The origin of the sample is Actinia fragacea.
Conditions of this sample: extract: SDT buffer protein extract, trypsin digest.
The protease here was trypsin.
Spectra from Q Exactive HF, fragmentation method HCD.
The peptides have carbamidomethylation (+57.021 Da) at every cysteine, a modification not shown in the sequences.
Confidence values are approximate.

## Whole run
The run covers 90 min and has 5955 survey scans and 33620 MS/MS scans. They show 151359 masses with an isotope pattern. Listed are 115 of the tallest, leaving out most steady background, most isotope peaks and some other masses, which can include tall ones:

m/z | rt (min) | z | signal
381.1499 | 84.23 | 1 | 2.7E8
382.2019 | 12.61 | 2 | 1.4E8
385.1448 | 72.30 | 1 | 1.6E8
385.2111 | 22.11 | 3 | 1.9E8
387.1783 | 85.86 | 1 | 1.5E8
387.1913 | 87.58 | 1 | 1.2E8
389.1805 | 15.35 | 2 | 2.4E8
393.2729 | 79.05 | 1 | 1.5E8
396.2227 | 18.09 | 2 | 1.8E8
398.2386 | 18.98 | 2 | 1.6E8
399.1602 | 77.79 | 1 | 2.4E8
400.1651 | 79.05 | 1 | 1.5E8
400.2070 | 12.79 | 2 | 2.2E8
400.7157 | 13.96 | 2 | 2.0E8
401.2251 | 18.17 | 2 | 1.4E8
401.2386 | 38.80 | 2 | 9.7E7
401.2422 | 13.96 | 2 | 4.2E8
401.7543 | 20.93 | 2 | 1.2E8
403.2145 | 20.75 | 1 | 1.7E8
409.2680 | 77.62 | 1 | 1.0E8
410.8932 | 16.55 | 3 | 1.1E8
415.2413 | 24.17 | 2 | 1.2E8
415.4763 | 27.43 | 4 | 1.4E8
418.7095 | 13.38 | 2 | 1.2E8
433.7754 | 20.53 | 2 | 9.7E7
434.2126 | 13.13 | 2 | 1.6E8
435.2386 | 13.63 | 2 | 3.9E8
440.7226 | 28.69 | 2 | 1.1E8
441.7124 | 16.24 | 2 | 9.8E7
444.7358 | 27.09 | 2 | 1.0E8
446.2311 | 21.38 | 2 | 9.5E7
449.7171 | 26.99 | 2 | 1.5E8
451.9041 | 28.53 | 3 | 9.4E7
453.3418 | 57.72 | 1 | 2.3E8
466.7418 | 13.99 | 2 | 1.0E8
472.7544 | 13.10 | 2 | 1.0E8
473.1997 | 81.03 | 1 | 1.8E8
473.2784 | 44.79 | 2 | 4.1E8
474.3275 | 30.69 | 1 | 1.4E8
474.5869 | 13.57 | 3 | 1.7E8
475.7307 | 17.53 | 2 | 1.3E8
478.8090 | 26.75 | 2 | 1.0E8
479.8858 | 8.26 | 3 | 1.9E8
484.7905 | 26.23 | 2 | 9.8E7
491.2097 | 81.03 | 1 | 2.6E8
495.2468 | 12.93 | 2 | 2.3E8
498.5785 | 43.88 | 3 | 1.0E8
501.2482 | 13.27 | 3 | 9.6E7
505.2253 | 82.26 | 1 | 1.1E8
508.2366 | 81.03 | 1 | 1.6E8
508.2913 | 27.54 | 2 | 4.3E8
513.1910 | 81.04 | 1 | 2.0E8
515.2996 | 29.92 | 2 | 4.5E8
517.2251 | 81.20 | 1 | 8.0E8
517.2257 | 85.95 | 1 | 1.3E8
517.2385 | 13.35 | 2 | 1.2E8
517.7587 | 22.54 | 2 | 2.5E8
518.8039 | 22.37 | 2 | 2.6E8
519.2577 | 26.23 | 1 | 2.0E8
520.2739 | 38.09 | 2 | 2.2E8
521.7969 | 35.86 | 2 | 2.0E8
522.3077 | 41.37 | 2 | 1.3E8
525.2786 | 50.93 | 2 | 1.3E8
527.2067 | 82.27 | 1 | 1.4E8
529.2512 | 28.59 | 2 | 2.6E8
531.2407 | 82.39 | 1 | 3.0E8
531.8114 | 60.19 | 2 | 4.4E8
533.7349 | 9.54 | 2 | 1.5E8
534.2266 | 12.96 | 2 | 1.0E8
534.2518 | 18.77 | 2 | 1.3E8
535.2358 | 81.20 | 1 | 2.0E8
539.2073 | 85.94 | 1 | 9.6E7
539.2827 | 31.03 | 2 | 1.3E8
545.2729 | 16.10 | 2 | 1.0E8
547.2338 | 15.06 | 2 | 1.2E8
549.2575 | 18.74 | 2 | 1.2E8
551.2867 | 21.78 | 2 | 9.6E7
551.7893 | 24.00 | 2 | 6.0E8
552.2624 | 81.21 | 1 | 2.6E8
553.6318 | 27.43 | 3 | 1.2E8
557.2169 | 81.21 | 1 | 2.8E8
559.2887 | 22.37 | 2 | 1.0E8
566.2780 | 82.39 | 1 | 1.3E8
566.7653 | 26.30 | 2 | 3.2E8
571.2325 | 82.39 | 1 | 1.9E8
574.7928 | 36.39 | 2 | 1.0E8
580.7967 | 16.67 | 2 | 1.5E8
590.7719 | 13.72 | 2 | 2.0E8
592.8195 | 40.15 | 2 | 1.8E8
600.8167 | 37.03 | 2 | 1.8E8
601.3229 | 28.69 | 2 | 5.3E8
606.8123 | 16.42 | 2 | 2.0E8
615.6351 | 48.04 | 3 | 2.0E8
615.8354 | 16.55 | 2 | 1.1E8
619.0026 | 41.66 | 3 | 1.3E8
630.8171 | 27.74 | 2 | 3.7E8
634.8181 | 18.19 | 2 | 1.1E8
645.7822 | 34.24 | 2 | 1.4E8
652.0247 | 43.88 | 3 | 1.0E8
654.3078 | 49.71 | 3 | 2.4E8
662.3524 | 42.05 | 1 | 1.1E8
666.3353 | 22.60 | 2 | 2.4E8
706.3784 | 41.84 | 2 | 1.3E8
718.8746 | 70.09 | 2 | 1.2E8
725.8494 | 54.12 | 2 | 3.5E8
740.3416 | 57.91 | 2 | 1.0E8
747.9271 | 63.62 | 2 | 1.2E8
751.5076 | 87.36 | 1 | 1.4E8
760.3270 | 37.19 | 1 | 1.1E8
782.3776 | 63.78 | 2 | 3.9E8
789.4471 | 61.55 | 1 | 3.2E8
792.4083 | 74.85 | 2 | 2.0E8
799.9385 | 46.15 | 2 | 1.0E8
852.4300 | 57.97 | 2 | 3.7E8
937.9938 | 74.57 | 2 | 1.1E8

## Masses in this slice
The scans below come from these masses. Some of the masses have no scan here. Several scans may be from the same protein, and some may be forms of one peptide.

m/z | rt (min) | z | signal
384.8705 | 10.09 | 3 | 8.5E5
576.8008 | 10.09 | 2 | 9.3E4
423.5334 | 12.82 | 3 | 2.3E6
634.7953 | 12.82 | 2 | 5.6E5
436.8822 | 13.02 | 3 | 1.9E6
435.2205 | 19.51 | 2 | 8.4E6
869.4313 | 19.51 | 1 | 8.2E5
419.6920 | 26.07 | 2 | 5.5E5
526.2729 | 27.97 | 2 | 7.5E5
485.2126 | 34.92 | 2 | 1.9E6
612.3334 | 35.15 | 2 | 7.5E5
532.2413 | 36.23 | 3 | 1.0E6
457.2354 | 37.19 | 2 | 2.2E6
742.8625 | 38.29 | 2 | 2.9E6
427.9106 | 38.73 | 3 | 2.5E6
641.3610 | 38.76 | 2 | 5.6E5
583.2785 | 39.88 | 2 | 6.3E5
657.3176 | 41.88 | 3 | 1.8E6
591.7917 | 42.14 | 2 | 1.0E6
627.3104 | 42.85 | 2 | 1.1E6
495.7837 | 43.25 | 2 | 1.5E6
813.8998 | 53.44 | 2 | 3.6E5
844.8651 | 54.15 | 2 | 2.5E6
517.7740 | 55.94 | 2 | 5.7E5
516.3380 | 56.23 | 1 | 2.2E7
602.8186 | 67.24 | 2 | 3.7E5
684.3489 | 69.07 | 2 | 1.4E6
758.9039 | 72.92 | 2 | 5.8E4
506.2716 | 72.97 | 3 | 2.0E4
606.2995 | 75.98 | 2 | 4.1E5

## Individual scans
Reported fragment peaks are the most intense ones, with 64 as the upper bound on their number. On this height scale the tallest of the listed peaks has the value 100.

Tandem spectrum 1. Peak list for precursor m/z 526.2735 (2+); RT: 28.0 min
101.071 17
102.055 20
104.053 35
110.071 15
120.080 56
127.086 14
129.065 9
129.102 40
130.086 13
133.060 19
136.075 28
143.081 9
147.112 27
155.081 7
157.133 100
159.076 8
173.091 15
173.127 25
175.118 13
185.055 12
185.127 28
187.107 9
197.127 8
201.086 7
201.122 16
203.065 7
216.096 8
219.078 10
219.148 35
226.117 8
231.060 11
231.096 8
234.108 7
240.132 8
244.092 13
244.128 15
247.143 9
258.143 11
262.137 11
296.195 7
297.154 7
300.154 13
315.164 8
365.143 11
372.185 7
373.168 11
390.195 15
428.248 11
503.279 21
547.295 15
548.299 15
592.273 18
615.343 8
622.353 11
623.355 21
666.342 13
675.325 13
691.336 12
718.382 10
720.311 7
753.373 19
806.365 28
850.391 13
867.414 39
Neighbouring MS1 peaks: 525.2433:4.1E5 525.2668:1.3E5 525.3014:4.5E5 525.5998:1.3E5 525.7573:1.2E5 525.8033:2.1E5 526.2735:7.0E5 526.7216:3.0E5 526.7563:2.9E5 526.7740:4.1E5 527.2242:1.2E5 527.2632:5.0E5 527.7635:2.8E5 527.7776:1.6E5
Annotated peaks:
ion	m/z
y1	147.11
y2	262.14
y3	390.20
y4	503.28
y5	666.34
y6	753.37
y7	867.41
b2	185.13
y1-18	129.10
y1-17	130.09
y2-18	244.13
y3-18	372.19
y3-17	373.17
y7-17	850.39
a2	157.13
int LNS-18	297.15
int LNS	315.16
int NSY	365.14
Q immonium	101.07
Y immonium	136.08
Peptide call: ALNSYLQDK
Est. probability: 0.99
From: Elongation factor 1-beta (LOC116294457, A0A6P8HZ19, Actinia tenebrosa)

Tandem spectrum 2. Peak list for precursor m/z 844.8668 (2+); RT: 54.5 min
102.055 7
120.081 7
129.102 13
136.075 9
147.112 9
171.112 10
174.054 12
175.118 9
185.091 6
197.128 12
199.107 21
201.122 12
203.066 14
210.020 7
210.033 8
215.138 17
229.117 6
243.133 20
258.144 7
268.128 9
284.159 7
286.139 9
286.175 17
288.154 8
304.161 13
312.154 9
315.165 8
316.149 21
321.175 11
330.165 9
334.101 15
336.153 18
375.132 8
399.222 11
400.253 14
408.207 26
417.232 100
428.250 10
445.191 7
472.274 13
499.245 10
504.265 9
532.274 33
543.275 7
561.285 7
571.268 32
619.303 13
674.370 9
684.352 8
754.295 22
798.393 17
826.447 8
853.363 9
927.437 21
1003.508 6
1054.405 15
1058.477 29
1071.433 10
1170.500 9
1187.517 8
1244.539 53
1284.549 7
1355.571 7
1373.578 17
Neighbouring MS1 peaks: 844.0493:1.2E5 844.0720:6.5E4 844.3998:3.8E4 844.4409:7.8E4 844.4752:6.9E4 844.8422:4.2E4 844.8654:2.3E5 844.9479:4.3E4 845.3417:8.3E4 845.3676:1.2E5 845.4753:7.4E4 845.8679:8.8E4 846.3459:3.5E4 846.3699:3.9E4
Annotated peaks:
ion	m/z
y1	147.11
y3	321.18
y4	408.21
y5	571.27
y6	684.35
y7	798.39
y8	927.44
y9	1058.48
y10	1187.52
y11	1244.54
y12	1373.58
b2	203.07
b3	316.15
b4	445.19
y1-18	129.10
y10-17	1170.50
y12-18	1355.57
a3	288.15
int MEN	375.13
E immonium	102.06
Y immonium	136.08
Peptide call: SDLEGEMENIYSSSK
Est. probability: 0.99
From: Angiotensin-converting enzyme (LOC116302489, A0A6P8IMP8, Actinia tenebrosa)

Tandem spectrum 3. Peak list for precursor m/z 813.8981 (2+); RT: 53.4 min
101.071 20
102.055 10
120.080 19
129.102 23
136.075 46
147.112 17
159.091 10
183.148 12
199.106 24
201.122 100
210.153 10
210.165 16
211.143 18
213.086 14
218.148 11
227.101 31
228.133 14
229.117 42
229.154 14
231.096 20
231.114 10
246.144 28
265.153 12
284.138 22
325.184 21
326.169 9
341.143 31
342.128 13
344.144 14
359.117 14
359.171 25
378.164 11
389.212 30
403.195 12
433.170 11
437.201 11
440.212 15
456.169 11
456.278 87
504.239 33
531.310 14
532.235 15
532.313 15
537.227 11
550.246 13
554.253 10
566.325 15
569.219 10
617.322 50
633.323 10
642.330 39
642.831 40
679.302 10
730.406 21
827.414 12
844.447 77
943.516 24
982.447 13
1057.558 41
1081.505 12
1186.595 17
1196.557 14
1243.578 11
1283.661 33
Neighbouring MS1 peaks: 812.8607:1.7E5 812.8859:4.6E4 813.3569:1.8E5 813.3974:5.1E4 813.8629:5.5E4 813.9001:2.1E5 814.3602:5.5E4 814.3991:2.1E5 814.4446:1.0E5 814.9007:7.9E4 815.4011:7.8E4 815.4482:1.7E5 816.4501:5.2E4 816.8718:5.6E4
Annotated peaks:
ion	m/z
y1	147.11
y2	218.15
y4	389.21
y5	504.24
y6	617.32
y7	730.41
y8	844.45
y9	943.52
y10	1057.56
y11	1186.60
y12	1283.66
y12^2	642.33
b2	229.12
b3	344.14
y1-18	129.10
y8-17	827.41
y12-18^2	633.32
a2	201.12
int PE-28	199.11
int DP	213.09
int PE	227.10
int NI	228.13
int IDP	326.17
int PEN	341.14
int DPE	342.13
int PENV	440.21
int DPEN	456.17
int PENVN	554.25
E immonium	102.06
y12^2+i	642.83
Peptide call: DIDPENVNILDGNAK
Est. probability: 0.99
From: Glucosamine-6-phosphate isomerase (LOC116307094, A0A6P8J7L0, Actinia tenebrosa)

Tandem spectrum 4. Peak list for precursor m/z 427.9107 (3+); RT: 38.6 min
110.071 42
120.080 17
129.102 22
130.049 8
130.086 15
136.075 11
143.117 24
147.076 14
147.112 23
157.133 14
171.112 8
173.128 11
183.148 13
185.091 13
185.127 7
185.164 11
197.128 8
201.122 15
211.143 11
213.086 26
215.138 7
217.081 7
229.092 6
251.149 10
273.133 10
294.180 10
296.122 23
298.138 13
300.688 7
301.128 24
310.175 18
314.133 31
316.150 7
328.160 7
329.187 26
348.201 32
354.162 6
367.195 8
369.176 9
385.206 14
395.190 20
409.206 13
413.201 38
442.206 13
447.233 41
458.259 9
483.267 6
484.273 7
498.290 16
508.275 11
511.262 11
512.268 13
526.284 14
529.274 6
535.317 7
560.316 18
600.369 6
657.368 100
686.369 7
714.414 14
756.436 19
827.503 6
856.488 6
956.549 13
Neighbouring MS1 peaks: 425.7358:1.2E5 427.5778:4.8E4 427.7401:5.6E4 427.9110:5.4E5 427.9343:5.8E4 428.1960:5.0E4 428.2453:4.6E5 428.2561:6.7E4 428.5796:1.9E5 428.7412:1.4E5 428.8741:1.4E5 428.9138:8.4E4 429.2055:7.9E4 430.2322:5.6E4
Annotated peaks:
ion	m/z
y1	147.11
y2	310.18
y3	447.23
y4	560.32
y5	657.37
y5^2	329.19
y6	756.44
y8	956.55
b2	211.14
b5	526.28
y1-18	129.10
y1-17	130.09
y2-17^2	147.08
b4-18	409.21
b5-18	508.28
a2	183.15
a5	498.29
int TV-28	173.13
int PD-28	185.09
int VP	197.13
int TV	201.12
int PD	213.09
int DT	217.08
int LH	251.15
int HY-28	273.13
int PDT-18	296.12
int DTV-18	298.14
int HY	301.13
int PDT	314.13
int DTV	316.15
int PLH	348.20
int PDTV	413.20
int PLHY	511.26
int PDTVV	512.27
H immonium	110.07
Y immonium	136.08
Peptide call: LPDTVVPLHYK
Est. probability: 0.99
From: Aminopeptidase (LOC116303099, A0A6P8IPN2, Actinia tenebrosa)

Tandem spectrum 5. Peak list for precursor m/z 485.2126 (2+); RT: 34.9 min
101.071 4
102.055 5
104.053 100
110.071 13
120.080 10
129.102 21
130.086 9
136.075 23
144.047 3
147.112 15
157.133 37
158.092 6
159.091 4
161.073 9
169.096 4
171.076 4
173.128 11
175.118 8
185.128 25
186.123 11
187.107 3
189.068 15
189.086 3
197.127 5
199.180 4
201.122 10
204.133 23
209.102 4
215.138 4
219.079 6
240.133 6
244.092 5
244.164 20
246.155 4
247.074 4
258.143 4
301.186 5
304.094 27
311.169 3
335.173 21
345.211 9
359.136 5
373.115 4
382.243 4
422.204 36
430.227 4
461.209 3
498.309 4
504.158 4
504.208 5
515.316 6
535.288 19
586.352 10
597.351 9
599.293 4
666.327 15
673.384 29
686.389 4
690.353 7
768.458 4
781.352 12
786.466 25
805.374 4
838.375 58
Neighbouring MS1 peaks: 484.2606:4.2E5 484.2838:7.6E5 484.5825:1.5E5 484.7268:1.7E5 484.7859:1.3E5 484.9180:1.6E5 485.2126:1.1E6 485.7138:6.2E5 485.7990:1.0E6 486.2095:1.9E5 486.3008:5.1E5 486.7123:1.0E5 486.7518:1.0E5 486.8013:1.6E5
Annotated peaks:
ion	m/z
y1	147.11
y2	204.13
y3	335.17
y4	422.20
y5	535.29
y6	666.33
y7	781.35
y8	838.38
b2	189.07
b3	304.09
y1-18	129.10
y1-17	130.09
y2-18	186.12
y2-17	187.11
a2	161.07
int LS-28	173.13
int LS	201.12
int SM	219.08
int DM	247.07
M immonium	104.05
Peptide call: MGDMLSMGK
Est. probability: 0.99
From: Angiotensin-converting enzyme (LOC116302489, A0A6P8IMP8, Actinia tenebrosa)

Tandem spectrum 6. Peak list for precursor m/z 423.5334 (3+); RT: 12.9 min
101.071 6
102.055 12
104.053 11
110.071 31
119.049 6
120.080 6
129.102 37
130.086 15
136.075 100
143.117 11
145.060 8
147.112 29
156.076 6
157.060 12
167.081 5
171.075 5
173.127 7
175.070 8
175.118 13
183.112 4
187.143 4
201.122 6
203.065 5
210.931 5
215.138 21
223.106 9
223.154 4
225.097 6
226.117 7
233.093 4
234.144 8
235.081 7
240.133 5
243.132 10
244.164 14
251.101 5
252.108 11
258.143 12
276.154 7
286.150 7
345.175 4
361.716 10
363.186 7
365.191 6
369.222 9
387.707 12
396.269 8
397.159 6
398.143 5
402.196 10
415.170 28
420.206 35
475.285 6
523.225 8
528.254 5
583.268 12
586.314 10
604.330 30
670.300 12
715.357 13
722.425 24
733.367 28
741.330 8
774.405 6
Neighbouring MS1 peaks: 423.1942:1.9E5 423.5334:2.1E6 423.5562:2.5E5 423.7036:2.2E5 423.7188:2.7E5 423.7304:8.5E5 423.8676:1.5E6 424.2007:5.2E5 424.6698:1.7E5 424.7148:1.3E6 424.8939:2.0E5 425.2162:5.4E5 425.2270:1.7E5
Annotated peaks:
ion	m/z
y1	147.11
y2	276.15
y3	363.19
y4	420.21
y5	583.27
y6	670.30
y7	741.33
b3	415.17
b4	528.25
y1-18	129.10
y1-17	130.09
y2-18	258.14
y3-18	345.18
y4-18	402.20
b3-18	397.16
b3-17	398.14
int GS	145.06
int SY-28	223.11
int SY	251.10
int NH	252.11
int NHI	365.19
E immonium	102.06
H immonium	110.07
Y immonium	136.08
Peptide call: YNHIASYGSEK
Est. probability: 0.99
From: Elongation factor 1-beta (LOC116294457, A0A6P8HZ19, Actinia tenebrosa)

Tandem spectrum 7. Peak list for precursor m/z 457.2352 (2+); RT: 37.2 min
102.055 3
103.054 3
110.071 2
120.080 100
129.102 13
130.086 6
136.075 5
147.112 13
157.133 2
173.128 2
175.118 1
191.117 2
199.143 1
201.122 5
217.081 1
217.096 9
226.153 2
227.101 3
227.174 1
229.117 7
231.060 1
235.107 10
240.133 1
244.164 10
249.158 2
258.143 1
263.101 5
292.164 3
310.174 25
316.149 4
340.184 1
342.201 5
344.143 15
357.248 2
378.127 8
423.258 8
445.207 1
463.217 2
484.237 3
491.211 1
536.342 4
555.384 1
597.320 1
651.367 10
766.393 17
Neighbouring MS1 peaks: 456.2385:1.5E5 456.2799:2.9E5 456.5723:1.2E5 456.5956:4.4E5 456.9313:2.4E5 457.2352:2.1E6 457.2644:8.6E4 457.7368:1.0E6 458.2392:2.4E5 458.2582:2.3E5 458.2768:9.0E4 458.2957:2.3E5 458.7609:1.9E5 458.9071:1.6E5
Annotated peaks:
ion	m/z
y1	147.11
y2	310.17
y3	423.26
y4	536.34
y5	651.37
y6	766.39
b2	263.10
b3	378.13
b4	491.21
y1-18	129.10
y1-17	130.09
y2-18	292.16
a2	235.11
a4	463.22
int DI-28	201.12
int II	227.17
int DI	229.12
int DD	231.06
int DII	342.20
int DDI	344.14
F immonium	120.08
Y immonium	136.08
Peptide call: FDDIIYK
Est. probability: 0.99
From: Aminopeptidase (LOC116303099, A0A6P8IPN2, Actinia tenebrosa)

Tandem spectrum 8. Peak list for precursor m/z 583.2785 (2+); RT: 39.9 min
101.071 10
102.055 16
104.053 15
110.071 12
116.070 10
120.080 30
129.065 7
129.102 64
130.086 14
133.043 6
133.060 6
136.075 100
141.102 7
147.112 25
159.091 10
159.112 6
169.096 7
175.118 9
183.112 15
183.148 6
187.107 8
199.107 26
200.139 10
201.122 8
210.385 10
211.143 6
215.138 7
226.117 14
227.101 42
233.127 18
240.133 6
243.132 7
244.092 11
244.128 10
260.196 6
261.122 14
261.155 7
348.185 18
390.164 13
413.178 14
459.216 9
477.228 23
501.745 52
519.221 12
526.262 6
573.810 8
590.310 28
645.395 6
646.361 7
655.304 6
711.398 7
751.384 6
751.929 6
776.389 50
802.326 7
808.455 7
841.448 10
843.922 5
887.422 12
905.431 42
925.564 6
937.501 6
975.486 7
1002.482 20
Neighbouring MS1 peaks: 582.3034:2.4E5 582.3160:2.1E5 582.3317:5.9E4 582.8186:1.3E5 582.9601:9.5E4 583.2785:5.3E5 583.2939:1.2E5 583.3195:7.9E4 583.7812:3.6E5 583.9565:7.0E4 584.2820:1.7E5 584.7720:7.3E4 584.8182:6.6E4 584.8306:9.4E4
Annotated peaks:
ion	m/z
y1	147.11
y2	261.16
y3	348.19
y4	477.23
y5	590.31
y6	776.39
y7	905.43
y8	1002.48
y8^2	501.75
b2	261.12
b3	390.16
y1-18	129.10
y1-17	130.09
y2-17	244.13
y4-18	459.22
y7-18	887.42
a2	233.13
int PE-28	199.11
int LE-28	215.14
int PE	227.10
int LE	243.13
int PEW	413.18
int PEWL	526.26
int PEWLE	655.30
E immonium	102.06
Y immonium	136.08
W immonium	159.09
Peptide call: YPEWLESNK
Est. probability: 0.99
From: Peroxin-19 (LOC116295306, A0A6P8HUJ7, Actinia tenebrosa)

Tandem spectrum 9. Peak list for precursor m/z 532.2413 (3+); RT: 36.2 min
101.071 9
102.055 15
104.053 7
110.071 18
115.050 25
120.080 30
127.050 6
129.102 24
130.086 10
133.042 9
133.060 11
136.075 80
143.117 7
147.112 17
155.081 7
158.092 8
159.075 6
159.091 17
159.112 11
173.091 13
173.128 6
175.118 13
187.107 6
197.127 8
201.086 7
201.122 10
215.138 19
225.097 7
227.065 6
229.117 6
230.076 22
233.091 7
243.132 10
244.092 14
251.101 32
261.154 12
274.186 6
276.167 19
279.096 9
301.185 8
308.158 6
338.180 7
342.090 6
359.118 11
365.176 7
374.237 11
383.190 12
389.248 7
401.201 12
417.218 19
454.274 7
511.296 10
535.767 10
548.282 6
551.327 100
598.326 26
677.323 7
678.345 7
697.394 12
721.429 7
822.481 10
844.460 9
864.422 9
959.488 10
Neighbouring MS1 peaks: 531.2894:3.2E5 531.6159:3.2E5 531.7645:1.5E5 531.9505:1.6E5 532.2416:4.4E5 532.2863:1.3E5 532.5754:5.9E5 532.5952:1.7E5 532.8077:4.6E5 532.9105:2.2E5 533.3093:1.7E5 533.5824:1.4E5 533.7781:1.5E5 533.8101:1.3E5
Annotated peaks:
ion	m/z
y1	147.11
y2	261.15
y3	374.24
y4	511.30
y5	598.33
y6	697.39
y7	844.46
y8	959.49
b2	115.05
b3	230.08
y1-18	129.10
y1-17	130.09
y9-17^2	535.77
int SHL	338.18
int DQD	359.12
Q immonium	101.07
H immonium	110.07
F immonium	120.08
Y immonium	136.08
Peptide call: GGDYDQDFVSHLNK
Est. probability: 0.99
From: Peroxin-19 (LOC116295306, A0A6P8HUJ7, Actinia tenebrosa)

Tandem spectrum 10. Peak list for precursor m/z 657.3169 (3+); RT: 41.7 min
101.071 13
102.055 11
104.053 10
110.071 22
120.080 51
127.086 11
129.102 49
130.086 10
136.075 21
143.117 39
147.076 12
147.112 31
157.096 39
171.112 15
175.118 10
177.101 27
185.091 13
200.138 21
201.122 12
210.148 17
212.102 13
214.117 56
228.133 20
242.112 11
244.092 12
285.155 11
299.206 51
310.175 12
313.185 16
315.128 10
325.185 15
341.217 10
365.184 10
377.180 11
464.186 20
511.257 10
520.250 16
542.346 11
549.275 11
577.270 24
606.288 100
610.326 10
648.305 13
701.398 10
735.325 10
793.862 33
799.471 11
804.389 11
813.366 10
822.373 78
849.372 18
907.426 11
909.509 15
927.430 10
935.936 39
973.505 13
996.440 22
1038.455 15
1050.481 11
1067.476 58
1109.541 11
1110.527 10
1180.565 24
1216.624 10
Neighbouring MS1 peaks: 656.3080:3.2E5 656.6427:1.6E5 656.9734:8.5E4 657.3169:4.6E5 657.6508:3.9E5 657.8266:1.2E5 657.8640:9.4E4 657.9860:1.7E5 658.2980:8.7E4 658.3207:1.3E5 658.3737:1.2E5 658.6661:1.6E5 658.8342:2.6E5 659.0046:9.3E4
Annotated peaks:
ion	m/z
y1	147.11
y3	365.18
y6	606.29
y7	735.33
y8	849.37
y9	996.44
y10	1067.48
y11	1180.57
y15^2	793.86
y16^2	822.37
y18^2	907.43
y19^2	935.94
b2	157.10
b3	214.12
y1-17	130.09
y16-18^2	813.37
y19-17^2	927.43
a2	129.10
int GI-28	143.12
int GI	171.11
int GGI	228.13
int PGS	242.11
int NE	244.09
int GGIG	285.16
int GIGP	325.19
int PDGHI	520.25
E immonium	102.06
M immonium	104.05
H immonium	110.07
F immonium	120.08
Peptide call: VGGIGPDGHIAFNEPGSSMK
Est. probability: 0.99
From: Glucosamine-6-phosphate isomerase (LOC116307094, A0A6P8J7L0, Actinia tenebrosa)

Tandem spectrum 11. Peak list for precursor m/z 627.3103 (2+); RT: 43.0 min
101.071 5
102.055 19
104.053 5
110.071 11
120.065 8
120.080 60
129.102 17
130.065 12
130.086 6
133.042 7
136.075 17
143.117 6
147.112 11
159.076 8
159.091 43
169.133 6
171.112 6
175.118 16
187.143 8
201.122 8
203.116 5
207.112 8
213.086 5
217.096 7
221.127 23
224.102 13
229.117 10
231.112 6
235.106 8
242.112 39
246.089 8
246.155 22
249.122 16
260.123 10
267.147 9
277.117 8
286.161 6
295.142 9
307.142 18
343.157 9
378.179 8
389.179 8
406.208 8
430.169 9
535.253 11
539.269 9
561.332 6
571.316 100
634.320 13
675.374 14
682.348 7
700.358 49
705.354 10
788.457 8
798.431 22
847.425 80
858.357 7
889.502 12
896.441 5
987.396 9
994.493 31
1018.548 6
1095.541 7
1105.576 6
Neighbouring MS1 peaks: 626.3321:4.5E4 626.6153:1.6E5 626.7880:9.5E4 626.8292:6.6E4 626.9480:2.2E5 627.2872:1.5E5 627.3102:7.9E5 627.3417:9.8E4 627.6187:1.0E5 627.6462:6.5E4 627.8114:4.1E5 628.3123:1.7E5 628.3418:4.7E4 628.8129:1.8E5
Annotated peaks:
ion	m/z
y1	175.12
y2	246.16
y5	571.32
y5^2	286.16
y6	700.36
y7	847.43
y8	994.49
y9	1095.54
b2	159.08
b3	260.12
y6-18	682.35
y9-18^2	539.27
b3-18	242.11
b4-18	389.18
int VE-28	201.12
int TF-28	221.13
int VE	229.12
int TF-18	231.11
int TF	249.12
int FF-28	267.15
int FE	277.12
int FF	295.14
E immonium	102.06
F immonium	120.08
Peptide call: ASTFFEPVEAR
Est. probability: 0.99
From: Aminopeptidase (LOC116303099, A0A6P8IPN2, Actinia tenebrosa)

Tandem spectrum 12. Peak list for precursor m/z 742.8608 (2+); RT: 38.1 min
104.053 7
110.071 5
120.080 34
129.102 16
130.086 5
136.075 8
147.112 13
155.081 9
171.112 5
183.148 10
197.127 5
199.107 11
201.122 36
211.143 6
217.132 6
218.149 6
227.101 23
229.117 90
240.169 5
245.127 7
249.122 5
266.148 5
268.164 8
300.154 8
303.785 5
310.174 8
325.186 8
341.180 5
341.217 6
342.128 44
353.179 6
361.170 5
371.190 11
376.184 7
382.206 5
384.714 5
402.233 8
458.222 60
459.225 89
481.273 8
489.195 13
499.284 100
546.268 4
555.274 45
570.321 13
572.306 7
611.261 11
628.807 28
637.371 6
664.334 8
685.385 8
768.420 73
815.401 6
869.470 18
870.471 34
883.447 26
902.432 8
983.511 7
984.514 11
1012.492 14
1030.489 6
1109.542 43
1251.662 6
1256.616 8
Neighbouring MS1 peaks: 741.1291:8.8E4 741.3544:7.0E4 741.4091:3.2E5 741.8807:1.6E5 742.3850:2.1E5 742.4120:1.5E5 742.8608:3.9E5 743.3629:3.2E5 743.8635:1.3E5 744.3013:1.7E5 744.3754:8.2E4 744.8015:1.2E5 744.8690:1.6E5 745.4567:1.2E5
Annotated peaks:
ion	m/z
y1	147.11
y2	218.15
y4	402.23
y5	499.28
y6	570.32
y8	768.42
y8^2	384.71
y9	883.45
y10	1012.49
y11	1109.54
y11^2	555.27
y12	1256.62
y12^2	628.81
b2	229.12
b3	376.18
y1-18	129.10
y1-17	130.09
y5-18	481.27
y11-18^2	546.27
a2	201.12
int PT-28	171.11
int PT	199.11
int FP-28	217.13
int PE	227.10
int FP	245.13
int APP	266.15
int PED	342.13
int APPS	353.18
int FPED	489.20
int PEDPTA	611.26
F immonium	120.08
Peptide call: VEFPEDPTAPPSAK
Est. probability: 0.99
From: Glucosamine-6-phosphate isomerase (LOC116307094, A0A6P8J7L0, Actinia tenebrosa)

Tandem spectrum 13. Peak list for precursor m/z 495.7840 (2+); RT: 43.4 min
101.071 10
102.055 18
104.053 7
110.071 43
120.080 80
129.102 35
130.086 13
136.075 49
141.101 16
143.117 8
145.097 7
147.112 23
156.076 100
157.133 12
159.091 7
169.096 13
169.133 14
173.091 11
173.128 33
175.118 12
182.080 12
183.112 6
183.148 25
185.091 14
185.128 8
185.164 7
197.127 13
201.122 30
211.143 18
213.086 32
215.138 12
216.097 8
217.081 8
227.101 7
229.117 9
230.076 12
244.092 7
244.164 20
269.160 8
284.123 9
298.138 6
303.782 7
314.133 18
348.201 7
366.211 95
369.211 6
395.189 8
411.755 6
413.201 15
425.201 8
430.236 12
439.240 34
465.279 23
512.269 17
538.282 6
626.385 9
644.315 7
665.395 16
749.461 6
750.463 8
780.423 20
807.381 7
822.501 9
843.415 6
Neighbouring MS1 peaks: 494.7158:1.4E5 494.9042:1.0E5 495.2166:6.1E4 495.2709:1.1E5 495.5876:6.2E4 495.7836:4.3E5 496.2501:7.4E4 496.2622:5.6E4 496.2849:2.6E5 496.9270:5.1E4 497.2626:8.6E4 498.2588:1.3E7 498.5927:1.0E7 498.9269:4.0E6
Compared with scan 4, the neutral mass is about 291.16 Da lighter. Shared peaks include that scan's b2. Moved by the same mass: scan 4's y3 to 156.08 (y1 here), y4 to 269.16 (y2 here), y5 to 366.21 (y3 here), y6 to 465.28 (y4 here), y8 to 665.40 (y6 here).
Annotated peaks:
ion	m/z
y1	156.08
y2	269.16
y3	366.21
y4	465.28
y6	665.40
y7	780.42
y8^2	439.24
b2	211.14
y3-18	348.20
y8-18^2	430.24
a2	183.15
int PDT	314.13
int PDTV	413.20
int PDTVV	512.27
H immonium	110.07
Peptide call: LPDTVVPLH
Est. probability: 0.99
From: Aminopeptidase (LOC116303099, A0A6P8IPN2, Actinia tenebrosa)

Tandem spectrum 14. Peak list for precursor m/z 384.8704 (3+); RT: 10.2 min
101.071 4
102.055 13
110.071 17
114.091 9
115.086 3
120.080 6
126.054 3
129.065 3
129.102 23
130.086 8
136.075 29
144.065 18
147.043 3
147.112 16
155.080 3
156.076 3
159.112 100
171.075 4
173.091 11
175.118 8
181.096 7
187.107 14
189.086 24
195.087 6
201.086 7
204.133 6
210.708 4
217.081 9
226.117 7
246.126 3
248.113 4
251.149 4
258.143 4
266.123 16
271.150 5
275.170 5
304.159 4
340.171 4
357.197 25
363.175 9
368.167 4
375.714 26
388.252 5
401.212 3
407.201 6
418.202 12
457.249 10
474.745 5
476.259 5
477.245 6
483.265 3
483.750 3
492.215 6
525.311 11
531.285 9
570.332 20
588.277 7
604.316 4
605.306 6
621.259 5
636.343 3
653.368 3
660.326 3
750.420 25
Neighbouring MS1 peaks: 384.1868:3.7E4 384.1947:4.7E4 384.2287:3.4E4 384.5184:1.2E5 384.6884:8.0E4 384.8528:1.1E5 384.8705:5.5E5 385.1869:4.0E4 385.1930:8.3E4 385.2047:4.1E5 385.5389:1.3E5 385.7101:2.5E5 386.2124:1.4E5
Annotated peaks:
ion	m/z
y1	147.11
y2	275.17
y3	388.25
y4	525.31
y5	653.37
y6	750.42
y6^2	375.71
y8^2	483.75
b2	187.11
y1-18	129.10
y1-17	130.09
y2-17	258.14
y5-17	636.34
y8-18^2	474.75
a2	159.11
int PQH	363.18
int PQHL	476.26
int PQHLQ	604.32
Q immonium	101.07
H immonium	110.07
Peptide call: SVDTPQHLQK
Est. probability: 0.99
From: Angiotensin-converting enzyme (LOC116302489, A0A6P8IMP8, Actinia tenebrosa)

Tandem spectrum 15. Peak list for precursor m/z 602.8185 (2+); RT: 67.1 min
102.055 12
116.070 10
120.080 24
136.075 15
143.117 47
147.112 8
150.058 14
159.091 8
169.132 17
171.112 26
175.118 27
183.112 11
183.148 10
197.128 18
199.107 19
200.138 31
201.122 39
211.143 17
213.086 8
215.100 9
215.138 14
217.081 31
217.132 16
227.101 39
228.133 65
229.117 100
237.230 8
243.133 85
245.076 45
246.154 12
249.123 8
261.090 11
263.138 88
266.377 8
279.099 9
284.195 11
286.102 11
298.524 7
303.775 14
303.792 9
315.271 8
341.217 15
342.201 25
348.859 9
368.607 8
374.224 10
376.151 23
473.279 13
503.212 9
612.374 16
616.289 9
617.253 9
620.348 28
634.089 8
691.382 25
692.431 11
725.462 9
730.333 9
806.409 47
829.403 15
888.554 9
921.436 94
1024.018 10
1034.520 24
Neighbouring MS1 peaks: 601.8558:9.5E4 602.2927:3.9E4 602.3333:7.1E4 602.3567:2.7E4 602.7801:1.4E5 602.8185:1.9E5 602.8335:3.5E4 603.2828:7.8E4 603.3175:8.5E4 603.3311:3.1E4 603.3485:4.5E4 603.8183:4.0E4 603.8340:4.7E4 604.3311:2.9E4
Annotated peaks:
ion	m/z
y1	175.12
y2	246.15
y4	473.28
y5	620.35
y6	691.38
y7	806.41
y8	921.44
y9	1034.52
b2	171.11
b3	284.20
a2	143.12
int LID	342.20
F immonium	120.08
Peptide call: GLIDDAFNLAR
Est. probability: 0.99
From: Aminopeptidase (LOC116303099, A0A6P8IPN2, Actinia tenebrosa)

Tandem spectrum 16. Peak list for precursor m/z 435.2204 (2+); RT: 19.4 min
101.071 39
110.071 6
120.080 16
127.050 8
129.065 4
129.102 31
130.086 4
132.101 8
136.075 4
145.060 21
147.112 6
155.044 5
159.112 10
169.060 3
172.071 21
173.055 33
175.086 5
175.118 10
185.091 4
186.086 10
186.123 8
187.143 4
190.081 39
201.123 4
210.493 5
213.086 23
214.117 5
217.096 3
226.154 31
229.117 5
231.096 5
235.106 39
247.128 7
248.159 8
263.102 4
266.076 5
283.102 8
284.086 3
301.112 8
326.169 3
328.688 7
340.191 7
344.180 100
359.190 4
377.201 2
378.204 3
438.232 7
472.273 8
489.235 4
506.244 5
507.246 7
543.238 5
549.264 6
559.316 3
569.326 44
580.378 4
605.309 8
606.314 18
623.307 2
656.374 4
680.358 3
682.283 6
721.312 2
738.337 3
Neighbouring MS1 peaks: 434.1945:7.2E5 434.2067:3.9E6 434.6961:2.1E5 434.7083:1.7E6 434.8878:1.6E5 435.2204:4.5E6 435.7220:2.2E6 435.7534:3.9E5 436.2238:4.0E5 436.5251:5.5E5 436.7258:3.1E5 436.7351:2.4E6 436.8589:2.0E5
Annotated peaks:
ion	m/z
y1	132.10
y2	247.13
y3	344.18
y4	472.27
y5	569.33
b2	173.06
b3	301.11
b6	623.31
b7	738.34
y2-18	229.12
y3-18	326.17
y6-17	680.36
y6-18^2	340.19
b2-18	155.04
b3-18	283.10
b3-17	284.09
b7-17	721.31
a2	145.06
int PKPD	438.23
Q immonium	101.07
Peptide call: DGQPKPDI
Est. probability: 0.99
From: peptidylprolyl isomerase (LOC116307798, A0A6P8J857, Actinia tenebrosa)

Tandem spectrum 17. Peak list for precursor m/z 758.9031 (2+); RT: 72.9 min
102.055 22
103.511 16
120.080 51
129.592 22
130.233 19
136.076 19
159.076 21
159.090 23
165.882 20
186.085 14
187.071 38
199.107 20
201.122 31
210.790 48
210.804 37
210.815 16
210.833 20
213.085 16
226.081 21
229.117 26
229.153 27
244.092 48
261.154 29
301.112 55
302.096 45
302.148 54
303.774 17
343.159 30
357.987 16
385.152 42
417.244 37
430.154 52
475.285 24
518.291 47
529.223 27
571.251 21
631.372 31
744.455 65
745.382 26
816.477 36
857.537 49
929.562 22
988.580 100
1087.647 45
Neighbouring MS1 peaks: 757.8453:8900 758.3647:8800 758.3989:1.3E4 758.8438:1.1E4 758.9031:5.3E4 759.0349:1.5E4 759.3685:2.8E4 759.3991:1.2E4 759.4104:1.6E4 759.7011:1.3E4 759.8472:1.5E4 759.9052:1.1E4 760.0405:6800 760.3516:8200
Annotated peaks:
ion	m/z
y2	261.15
y4	417.24
y5	518.29
y6	631.37
y7	744.46
y8	857.54
y9	988.58
y10	1087.65
b2	187.07
b3	301.11
b4	430.15
b5	529.22
a2	159.08
int AN	186.09
int EV-28	201.12
int NE-18	226.08
int EV	229.12
int NE	244.09
int NEV	343.16
E immonium	102.06
Peptide call: DANEVMILITGVNK
Est. probability: 0.99
From: Glucosamine-6-phosphate isomerase (LOC116307094, A0A6P8J7L0, Actinia tenebrosa)

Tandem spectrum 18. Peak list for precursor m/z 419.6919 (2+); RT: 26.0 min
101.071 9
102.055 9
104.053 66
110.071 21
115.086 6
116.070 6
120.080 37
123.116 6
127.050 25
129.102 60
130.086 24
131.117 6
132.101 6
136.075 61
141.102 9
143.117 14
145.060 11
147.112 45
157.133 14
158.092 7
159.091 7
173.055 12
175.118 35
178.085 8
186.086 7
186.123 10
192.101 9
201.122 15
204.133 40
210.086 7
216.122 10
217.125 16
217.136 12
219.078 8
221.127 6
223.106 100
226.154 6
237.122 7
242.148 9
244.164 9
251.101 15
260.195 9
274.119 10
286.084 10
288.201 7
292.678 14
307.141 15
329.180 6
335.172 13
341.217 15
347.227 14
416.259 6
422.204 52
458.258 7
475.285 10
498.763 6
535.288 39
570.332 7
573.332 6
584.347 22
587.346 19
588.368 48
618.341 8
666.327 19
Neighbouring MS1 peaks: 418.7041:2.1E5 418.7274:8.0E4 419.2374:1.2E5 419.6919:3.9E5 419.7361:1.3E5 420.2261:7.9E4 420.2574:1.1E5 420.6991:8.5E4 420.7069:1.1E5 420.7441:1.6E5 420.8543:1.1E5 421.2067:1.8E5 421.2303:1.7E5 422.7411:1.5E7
Compared with scan 5, this peptide measures about 131.04 Da lighter. Shared peaks include scan 5's y1, y2, y3, y4, y5 and y6. Shifted by that mass: that scan's b3 to 173.06 (b2 here).
Annotated peaks:
ion	m/z
y1	147.11
y2	204.13
y3	335.17
y4	422.20
y5	535.29
y6	666.33
b2	173.06
y1-18	129.10
y1-17	130.09
y2-18	186.12
b3-18	286.08
a2	145.06
M immonium	104.05
Peptide call: GDMLSMGK
Est. probability: 0.99
From: Angiotensin-converting enzyme (LOC116302489, A0A6P8IMP8, Actinia tenebrosa)

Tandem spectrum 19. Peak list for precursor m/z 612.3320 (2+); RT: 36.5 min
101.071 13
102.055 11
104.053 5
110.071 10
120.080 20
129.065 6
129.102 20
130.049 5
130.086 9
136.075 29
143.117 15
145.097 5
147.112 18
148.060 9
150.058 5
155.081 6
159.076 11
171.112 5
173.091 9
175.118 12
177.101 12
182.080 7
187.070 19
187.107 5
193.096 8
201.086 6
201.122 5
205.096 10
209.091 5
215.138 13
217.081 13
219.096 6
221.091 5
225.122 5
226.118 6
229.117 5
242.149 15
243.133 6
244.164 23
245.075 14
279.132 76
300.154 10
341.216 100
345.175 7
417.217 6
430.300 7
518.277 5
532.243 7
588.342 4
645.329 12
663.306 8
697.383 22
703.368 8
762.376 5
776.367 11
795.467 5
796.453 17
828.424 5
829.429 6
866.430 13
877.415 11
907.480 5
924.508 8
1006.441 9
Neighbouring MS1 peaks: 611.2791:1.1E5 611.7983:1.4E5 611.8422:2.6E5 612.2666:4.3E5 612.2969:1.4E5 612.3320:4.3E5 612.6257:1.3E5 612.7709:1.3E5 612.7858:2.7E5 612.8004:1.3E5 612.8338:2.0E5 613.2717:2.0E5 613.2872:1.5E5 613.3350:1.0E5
Annotated peaks:
ion	m/z
y1	147.11
y2	244.16
y3	341.22
y7	697.38
y8	796.45
y9	924.51
b2	187.07
b3	300.15
y1-18	129.10
y1-17	130.09
y9-17	907.48
a2	159.08
Q immonium	101.07
E immonium	102.06
Peptide call: GELQVGDAIPPK
Est. probability: 0.99
From: peptidylprolyl isomerase (LOC116307798, A0A6P8J857, Actinia tenebrosa)

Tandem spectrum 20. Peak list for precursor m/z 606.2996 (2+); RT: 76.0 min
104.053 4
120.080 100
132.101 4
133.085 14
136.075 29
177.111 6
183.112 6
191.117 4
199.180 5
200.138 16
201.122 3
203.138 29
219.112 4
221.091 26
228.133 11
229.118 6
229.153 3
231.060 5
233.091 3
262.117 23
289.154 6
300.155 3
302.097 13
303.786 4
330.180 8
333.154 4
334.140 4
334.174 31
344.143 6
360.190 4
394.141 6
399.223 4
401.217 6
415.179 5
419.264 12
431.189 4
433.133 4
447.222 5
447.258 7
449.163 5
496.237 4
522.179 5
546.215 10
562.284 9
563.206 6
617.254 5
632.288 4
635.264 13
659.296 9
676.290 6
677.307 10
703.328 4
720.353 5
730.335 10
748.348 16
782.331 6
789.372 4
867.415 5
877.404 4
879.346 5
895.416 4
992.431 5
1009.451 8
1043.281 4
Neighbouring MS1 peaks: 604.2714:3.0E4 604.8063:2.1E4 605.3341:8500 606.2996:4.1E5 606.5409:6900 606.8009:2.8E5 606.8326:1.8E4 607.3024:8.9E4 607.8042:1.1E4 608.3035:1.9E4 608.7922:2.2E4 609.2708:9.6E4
Annotated peaks:
ion	m/z
y2	203.14
b2	221.09
b3	334.17
b4	447.26
b5	562.28
b6	677.31
b7	748.35
b8	895.42
b9	1009.45
y3-17	300.16
y4-17	447.22
b6-18	659.30
b7-18	730.34
b8-18	877.40
b9-17	992.43
a4	419.26
a7	720.35
a8	867.42
int AF-28	191.12
int NL-28	200.14
int ID-28	201.12
int AF	219.11
int NL	228.13
int ID	229.12
int DD	231.06
int FN	262.12
int DDA	302.10
int AFN	333.15
int DAF	334.14
int IDD	344.14
int GLID	399.22
int IDDA	415.18
int DDAF	449.16
F immonium	120.08
Y immonium	136.08
Peptide call: YGLIDDAFNLA
Est. probability: 0.99
From: Aminopeptidase (LOC116303099, A0A6P8IPN2, Actinia tenebrosa)

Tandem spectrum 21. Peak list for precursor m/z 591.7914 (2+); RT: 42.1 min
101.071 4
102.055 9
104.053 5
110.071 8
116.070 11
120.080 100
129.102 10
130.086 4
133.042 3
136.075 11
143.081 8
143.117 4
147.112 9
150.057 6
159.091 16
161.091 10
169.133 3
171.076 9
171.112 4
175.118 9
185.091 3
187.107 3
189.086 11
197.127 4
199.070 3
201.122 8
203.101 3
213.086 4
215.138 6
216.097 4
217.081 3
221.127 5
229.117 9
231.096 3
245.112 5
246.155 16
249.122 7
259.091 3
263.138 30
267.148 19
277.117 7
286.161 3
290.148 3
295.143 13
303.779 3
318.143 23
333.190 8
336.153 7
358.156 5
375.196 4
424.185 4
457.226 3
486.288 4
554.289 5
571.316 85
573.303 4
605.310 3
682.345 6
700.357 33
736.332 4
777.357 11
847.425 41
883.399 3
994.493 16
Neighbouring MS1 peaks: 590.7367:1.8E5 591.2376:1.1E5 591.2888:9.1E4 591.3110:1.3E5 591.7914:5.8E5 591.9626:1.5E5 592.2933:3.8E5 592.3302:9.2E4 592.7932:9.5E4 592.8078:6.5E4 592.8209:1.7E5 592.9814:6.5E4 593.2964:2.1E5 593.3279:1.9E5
Relative to scan 11, the neutral mass is about 71.04 Da lighter. Recurring here: that scan's y1, y2, y5, y5^2, y6, y7 and y8. Shifted by that mass: that scan's b3 to 189.09 (b2 here).
Annotated peaks:
ion	m/z
y1	175.12
y2	246.16
y3	375.20
y5	571.32
y5^2	286.16
y6	700.36
y7	847.43
y8	994.49
b2	189.09
b3	336.15
y5-17	554.29
y6-18	682.35
b2-18	171.08
b3-18	318.14
a2	161.09
int PV-28	169.13
int PV	197.13
int VE-28	201.12
int TF-28	221.13
int VE	229.12
int TF	249.12
int FF-28	267.15
int FE	277.12
int FF	295.14
int FFE	424.19
E immonium	102.06
F immonium	120.08
Peptide call: STFFEPVEAR
Est. probability: 0.99
From: Aminopeptidase (LOC116303099, A0A6P8IPN2, Actinia tenebrosa)

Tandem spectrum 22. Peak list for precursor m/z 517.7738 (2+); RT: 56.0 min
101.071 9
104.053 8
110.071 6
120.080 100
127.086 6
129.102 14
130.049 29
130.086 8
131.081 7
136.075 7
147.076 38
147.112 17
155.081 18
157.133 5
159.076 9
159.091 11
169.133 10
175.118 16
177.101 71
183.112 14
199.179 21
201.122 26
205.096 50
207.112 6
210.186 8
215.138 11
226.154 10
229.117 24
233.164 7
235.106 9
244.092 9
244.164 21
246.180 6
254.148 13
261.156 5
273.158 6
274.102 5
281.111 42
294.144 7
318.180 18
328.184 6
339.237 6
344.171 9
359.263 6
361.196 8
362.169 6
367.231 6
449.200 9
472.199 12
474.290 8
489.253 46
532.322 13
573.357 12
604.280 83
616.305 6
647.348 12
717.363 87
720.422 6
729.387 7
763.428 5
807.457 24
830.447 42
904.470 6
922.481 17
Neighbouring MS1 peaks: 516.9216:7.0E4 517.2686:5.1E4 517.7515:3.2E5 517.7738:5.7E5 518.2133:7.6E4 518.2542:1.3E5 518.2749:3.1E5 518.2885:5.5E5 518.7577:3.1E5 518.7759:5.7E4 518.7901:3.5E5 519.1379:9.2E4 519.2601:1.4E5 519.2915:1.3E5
Annotated peaks:
ion	m/z
y1	175.12
y2	361.20
y3	489.25
y4	604.28
y5	717.36
y6	830.45
b2	205.10
b3	318.18
y2-17	344.17
a2	177.10
int ID-28	201.12
int ID	229.12
int FL-28	233.16
int DQ	244.09
int FL	261.16
Q immonium	101.07
F immonium	120.08
W immonium	159.09
Peptide call: GFLIDQWR
Est. probability: 0.99
From: Angiotensin-converting enzyme (LOC116302489, A0A6P8IMP8, Actinia tenebrosa)

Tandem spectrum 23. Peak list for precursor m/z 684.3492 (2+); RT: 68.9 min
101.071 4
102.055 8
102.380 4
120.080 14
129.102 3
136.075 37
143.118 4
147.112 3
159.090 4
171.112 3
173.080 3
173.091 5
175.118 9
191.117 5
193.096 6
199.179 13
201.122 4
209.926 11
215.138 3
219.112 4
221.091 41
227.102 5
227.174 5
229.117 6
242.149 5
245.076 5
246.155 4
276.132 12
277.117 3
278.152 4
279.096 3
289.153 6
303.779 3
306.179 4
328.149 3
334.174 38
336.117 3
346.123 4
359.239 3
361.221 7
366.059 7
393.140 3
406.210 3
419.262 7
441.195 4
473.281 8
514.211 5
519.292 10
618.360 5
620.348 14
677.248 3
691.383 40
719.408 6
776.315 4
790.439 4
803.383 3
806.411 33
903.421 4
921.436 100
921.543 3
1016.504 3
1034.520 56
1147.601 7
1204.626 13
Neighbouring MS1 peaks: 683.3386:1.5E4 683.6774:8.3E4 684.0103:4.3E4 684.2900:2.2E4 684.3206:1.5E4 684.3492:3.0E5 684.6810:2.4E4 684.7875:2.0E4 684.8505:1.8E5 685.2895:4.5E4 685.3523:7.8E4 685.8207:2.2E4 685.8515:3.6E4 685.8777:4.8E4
Relative to scan 20, the neutral mass is about 156.10 Da heavier. Recurring here: scan 20's b2 and b3. Moved by the same mass: scan 20's y2 to 359.24 (y3 here).
Annotated peaks:
ion	m/z
y1	175.12
y2	246.16
y3	359.24
y4	473.28
y5	620.35
y6	691.38
y7	806.41
y8	921.44
y9	1034.52
y10	1147.60
y11	1204.63
b2	221.09
b3	334.17
y8-18	903.42
y9-18	1016.50
a2	193.10
a3	306.18
int GL-28	143.12
int GL	171.11
int AF-28	191.12
int LI-28	199.18
int ID-28	201.12
int AF	219.11
int LI	227.17
int ID	229.12
F immonium	120.08
Y immonium	136.08
Peptide call: YGLIDDAFNLAR
Est. probability: 0.99
From: Aminopeptidase (LOC116303099, A0A6P8IPN2, Actinia tenebrosa)

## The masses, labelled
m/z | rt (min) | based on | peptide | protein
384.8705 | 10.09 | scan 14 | SVDTPQHLQK | Angiotensin-converting enzyme (A0A6P8IMP8)
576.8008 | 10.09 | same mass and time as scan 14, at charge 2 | SVDTPQHLQK | Angiotensin-converting enzyme (A0A6P8IMP8)
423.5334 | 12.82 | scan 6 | YNHIASYGSEK | Elongation factor 1-beta (A0A6P8HZ19)
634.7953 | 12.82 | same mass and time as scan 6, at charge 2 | YNHIASYGSEK | Elongation factor 1-beta (A0A6P8HZ19)
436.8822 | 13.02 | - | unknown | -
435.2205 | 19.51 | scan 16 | DGQPKPDI | peptidylprolyl isomerase (A0A6P8J857)
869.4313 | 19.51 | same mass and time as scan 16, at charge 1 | DGQPKPDI | peptidylprolyl isomerase (A0A6P8J857)
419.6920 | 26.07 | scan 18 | GDMLSMGK | Angiotensin-converting enzyme (A0A6P8IMP8)
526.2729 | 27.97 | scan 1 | ALNSYLQDK | Elongation factor 1-beta (A0A6P8HZ19)
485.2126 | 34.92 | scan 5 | MGDMLSMGK | Angiotensin-converting enzyme (A0A6P8IMP8)
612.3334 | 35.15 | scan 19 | GELQVGDAIPPK | peptidylprolyl isomerase (A0A6P8J857)
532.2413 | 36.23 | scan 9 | GGDYDQDFVSHLNK | Peroxin-19 (A0A6P8HUJ7)
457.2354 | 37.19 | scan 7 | FDDIIYK | Aminopeptidase (A0A6P8IPN2)
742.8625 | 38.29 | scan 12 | VEFPEDPTAPPSAK | Glucosamine-6-phosphate isomerase (A0A6P8J7L0)
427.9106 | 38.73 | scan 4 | LPDTVVPLHYK | Aminopeptidase (A0A6P8IPN2)
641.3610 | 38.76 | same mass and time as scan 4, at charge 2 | LPDTVVPLHYK | Aminopeptidase (A0A6P8IPN2)
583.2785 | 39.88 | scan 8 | YPEWLESNK | Peroxin-19 (A0A6P8HUJ7)
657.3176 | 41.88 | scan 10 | VGGIGPDGHIAFNEPGSSMK | Glucosamine-6-phosphate isomerase (A0A6P8J7L0)
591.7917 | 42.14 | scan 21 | STFFEPVEAR | Aminopeptidase (A0A6P8IPN2)
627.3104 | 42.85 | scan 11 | ASTFFEPVEAR | Aminopeptidase (A0A6P8IPN2)
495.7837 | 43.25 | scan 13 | LPDTVVPLH | Aminopeptidase (A0A6P8IPN2)
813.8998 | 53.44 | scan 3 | DIDPENVNILDGNAK | Glucosamine-6-phosphate isomerase (A0A6P8J7L0)
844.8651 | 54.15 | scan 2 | SDLEGEMENIYSSSK | Angiotensin-converting enzyme (A0A6P8IMP8)
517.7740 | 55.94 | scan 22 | GFLIDQWR | Angiotensin-converting enzyme (A0A6P8IMP8)
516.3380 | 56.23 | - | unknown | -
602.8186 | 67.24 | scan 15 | GLIDDAFNLAR | Aminopeptidase (A0A6P8IPN2)
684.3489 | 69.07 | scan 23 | YGLIDDAFNLAR | Aminopeptidase (A0A6P8IPN2)
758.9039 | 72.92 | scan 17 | DANEVMILITGVNK | Glucosamine-6-phosphate isomerase (A0A6P8J7L0)
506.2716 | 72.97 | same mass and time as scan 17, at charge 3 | DANEVMILITGVNK | Glucosamine-6-phosphate isomerase (A0A6P8J7L0)
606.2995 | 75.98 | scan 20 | YGLIDDAFNLA | Aminopeptidase (A0A6P8IPN2)

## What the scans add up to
- Scans 1 and 6: 2 peptides of Elongation factor 1-beta (LOC116294457, A0A6P8HZ19, Actinia tenebrosa). These scans cover residues 14-22 and 56-66 of its 226 residues.
- Scans 2, 5, 14, 18 and 22: 5 peptides of Angiotensin-converting enzyme (LOC116302489, A0A6P8IMP8, Actinia tenebrosa). These scans cover residues 147-161, 428-437, 469-476 and 570-578 of its 660 residues.
- Scans 3, 10, 12 and 17: 4 peptides of Glucosamine-6-phosphate isomerase (LOC116307094, A0A6P8J7L0, Actinia tenebrosa). These scans cover residues 98-112, 135-154, 195-208 and 266-279 of its 290 residues.
- Scans 4, 7, 11, 13, 15, 20, 21 and 23: 8 peptides of Aminopeptidase (LOC116303099, A0A6P8IPN2, Actinia tenebrosa). These scans cover residues 104-114, 222-232, 478-484 and 666-677 of its 778 residues.
- Scans 8 and 9: 2 peptides of Peroxin-19 (LOC116295306, A0A6P8HUJ7, Actinia tenebrosa). These scans cover residues 109-122 and 217-225 of its 317 residues.
- Scans 16 and 19: 2 peptides of peptidylprolyl isomerase (LOC116307798, A0A6P8J857, Actinia tenebrosa). These scans cover residues 114-125 and 139-146 of its 213 residues.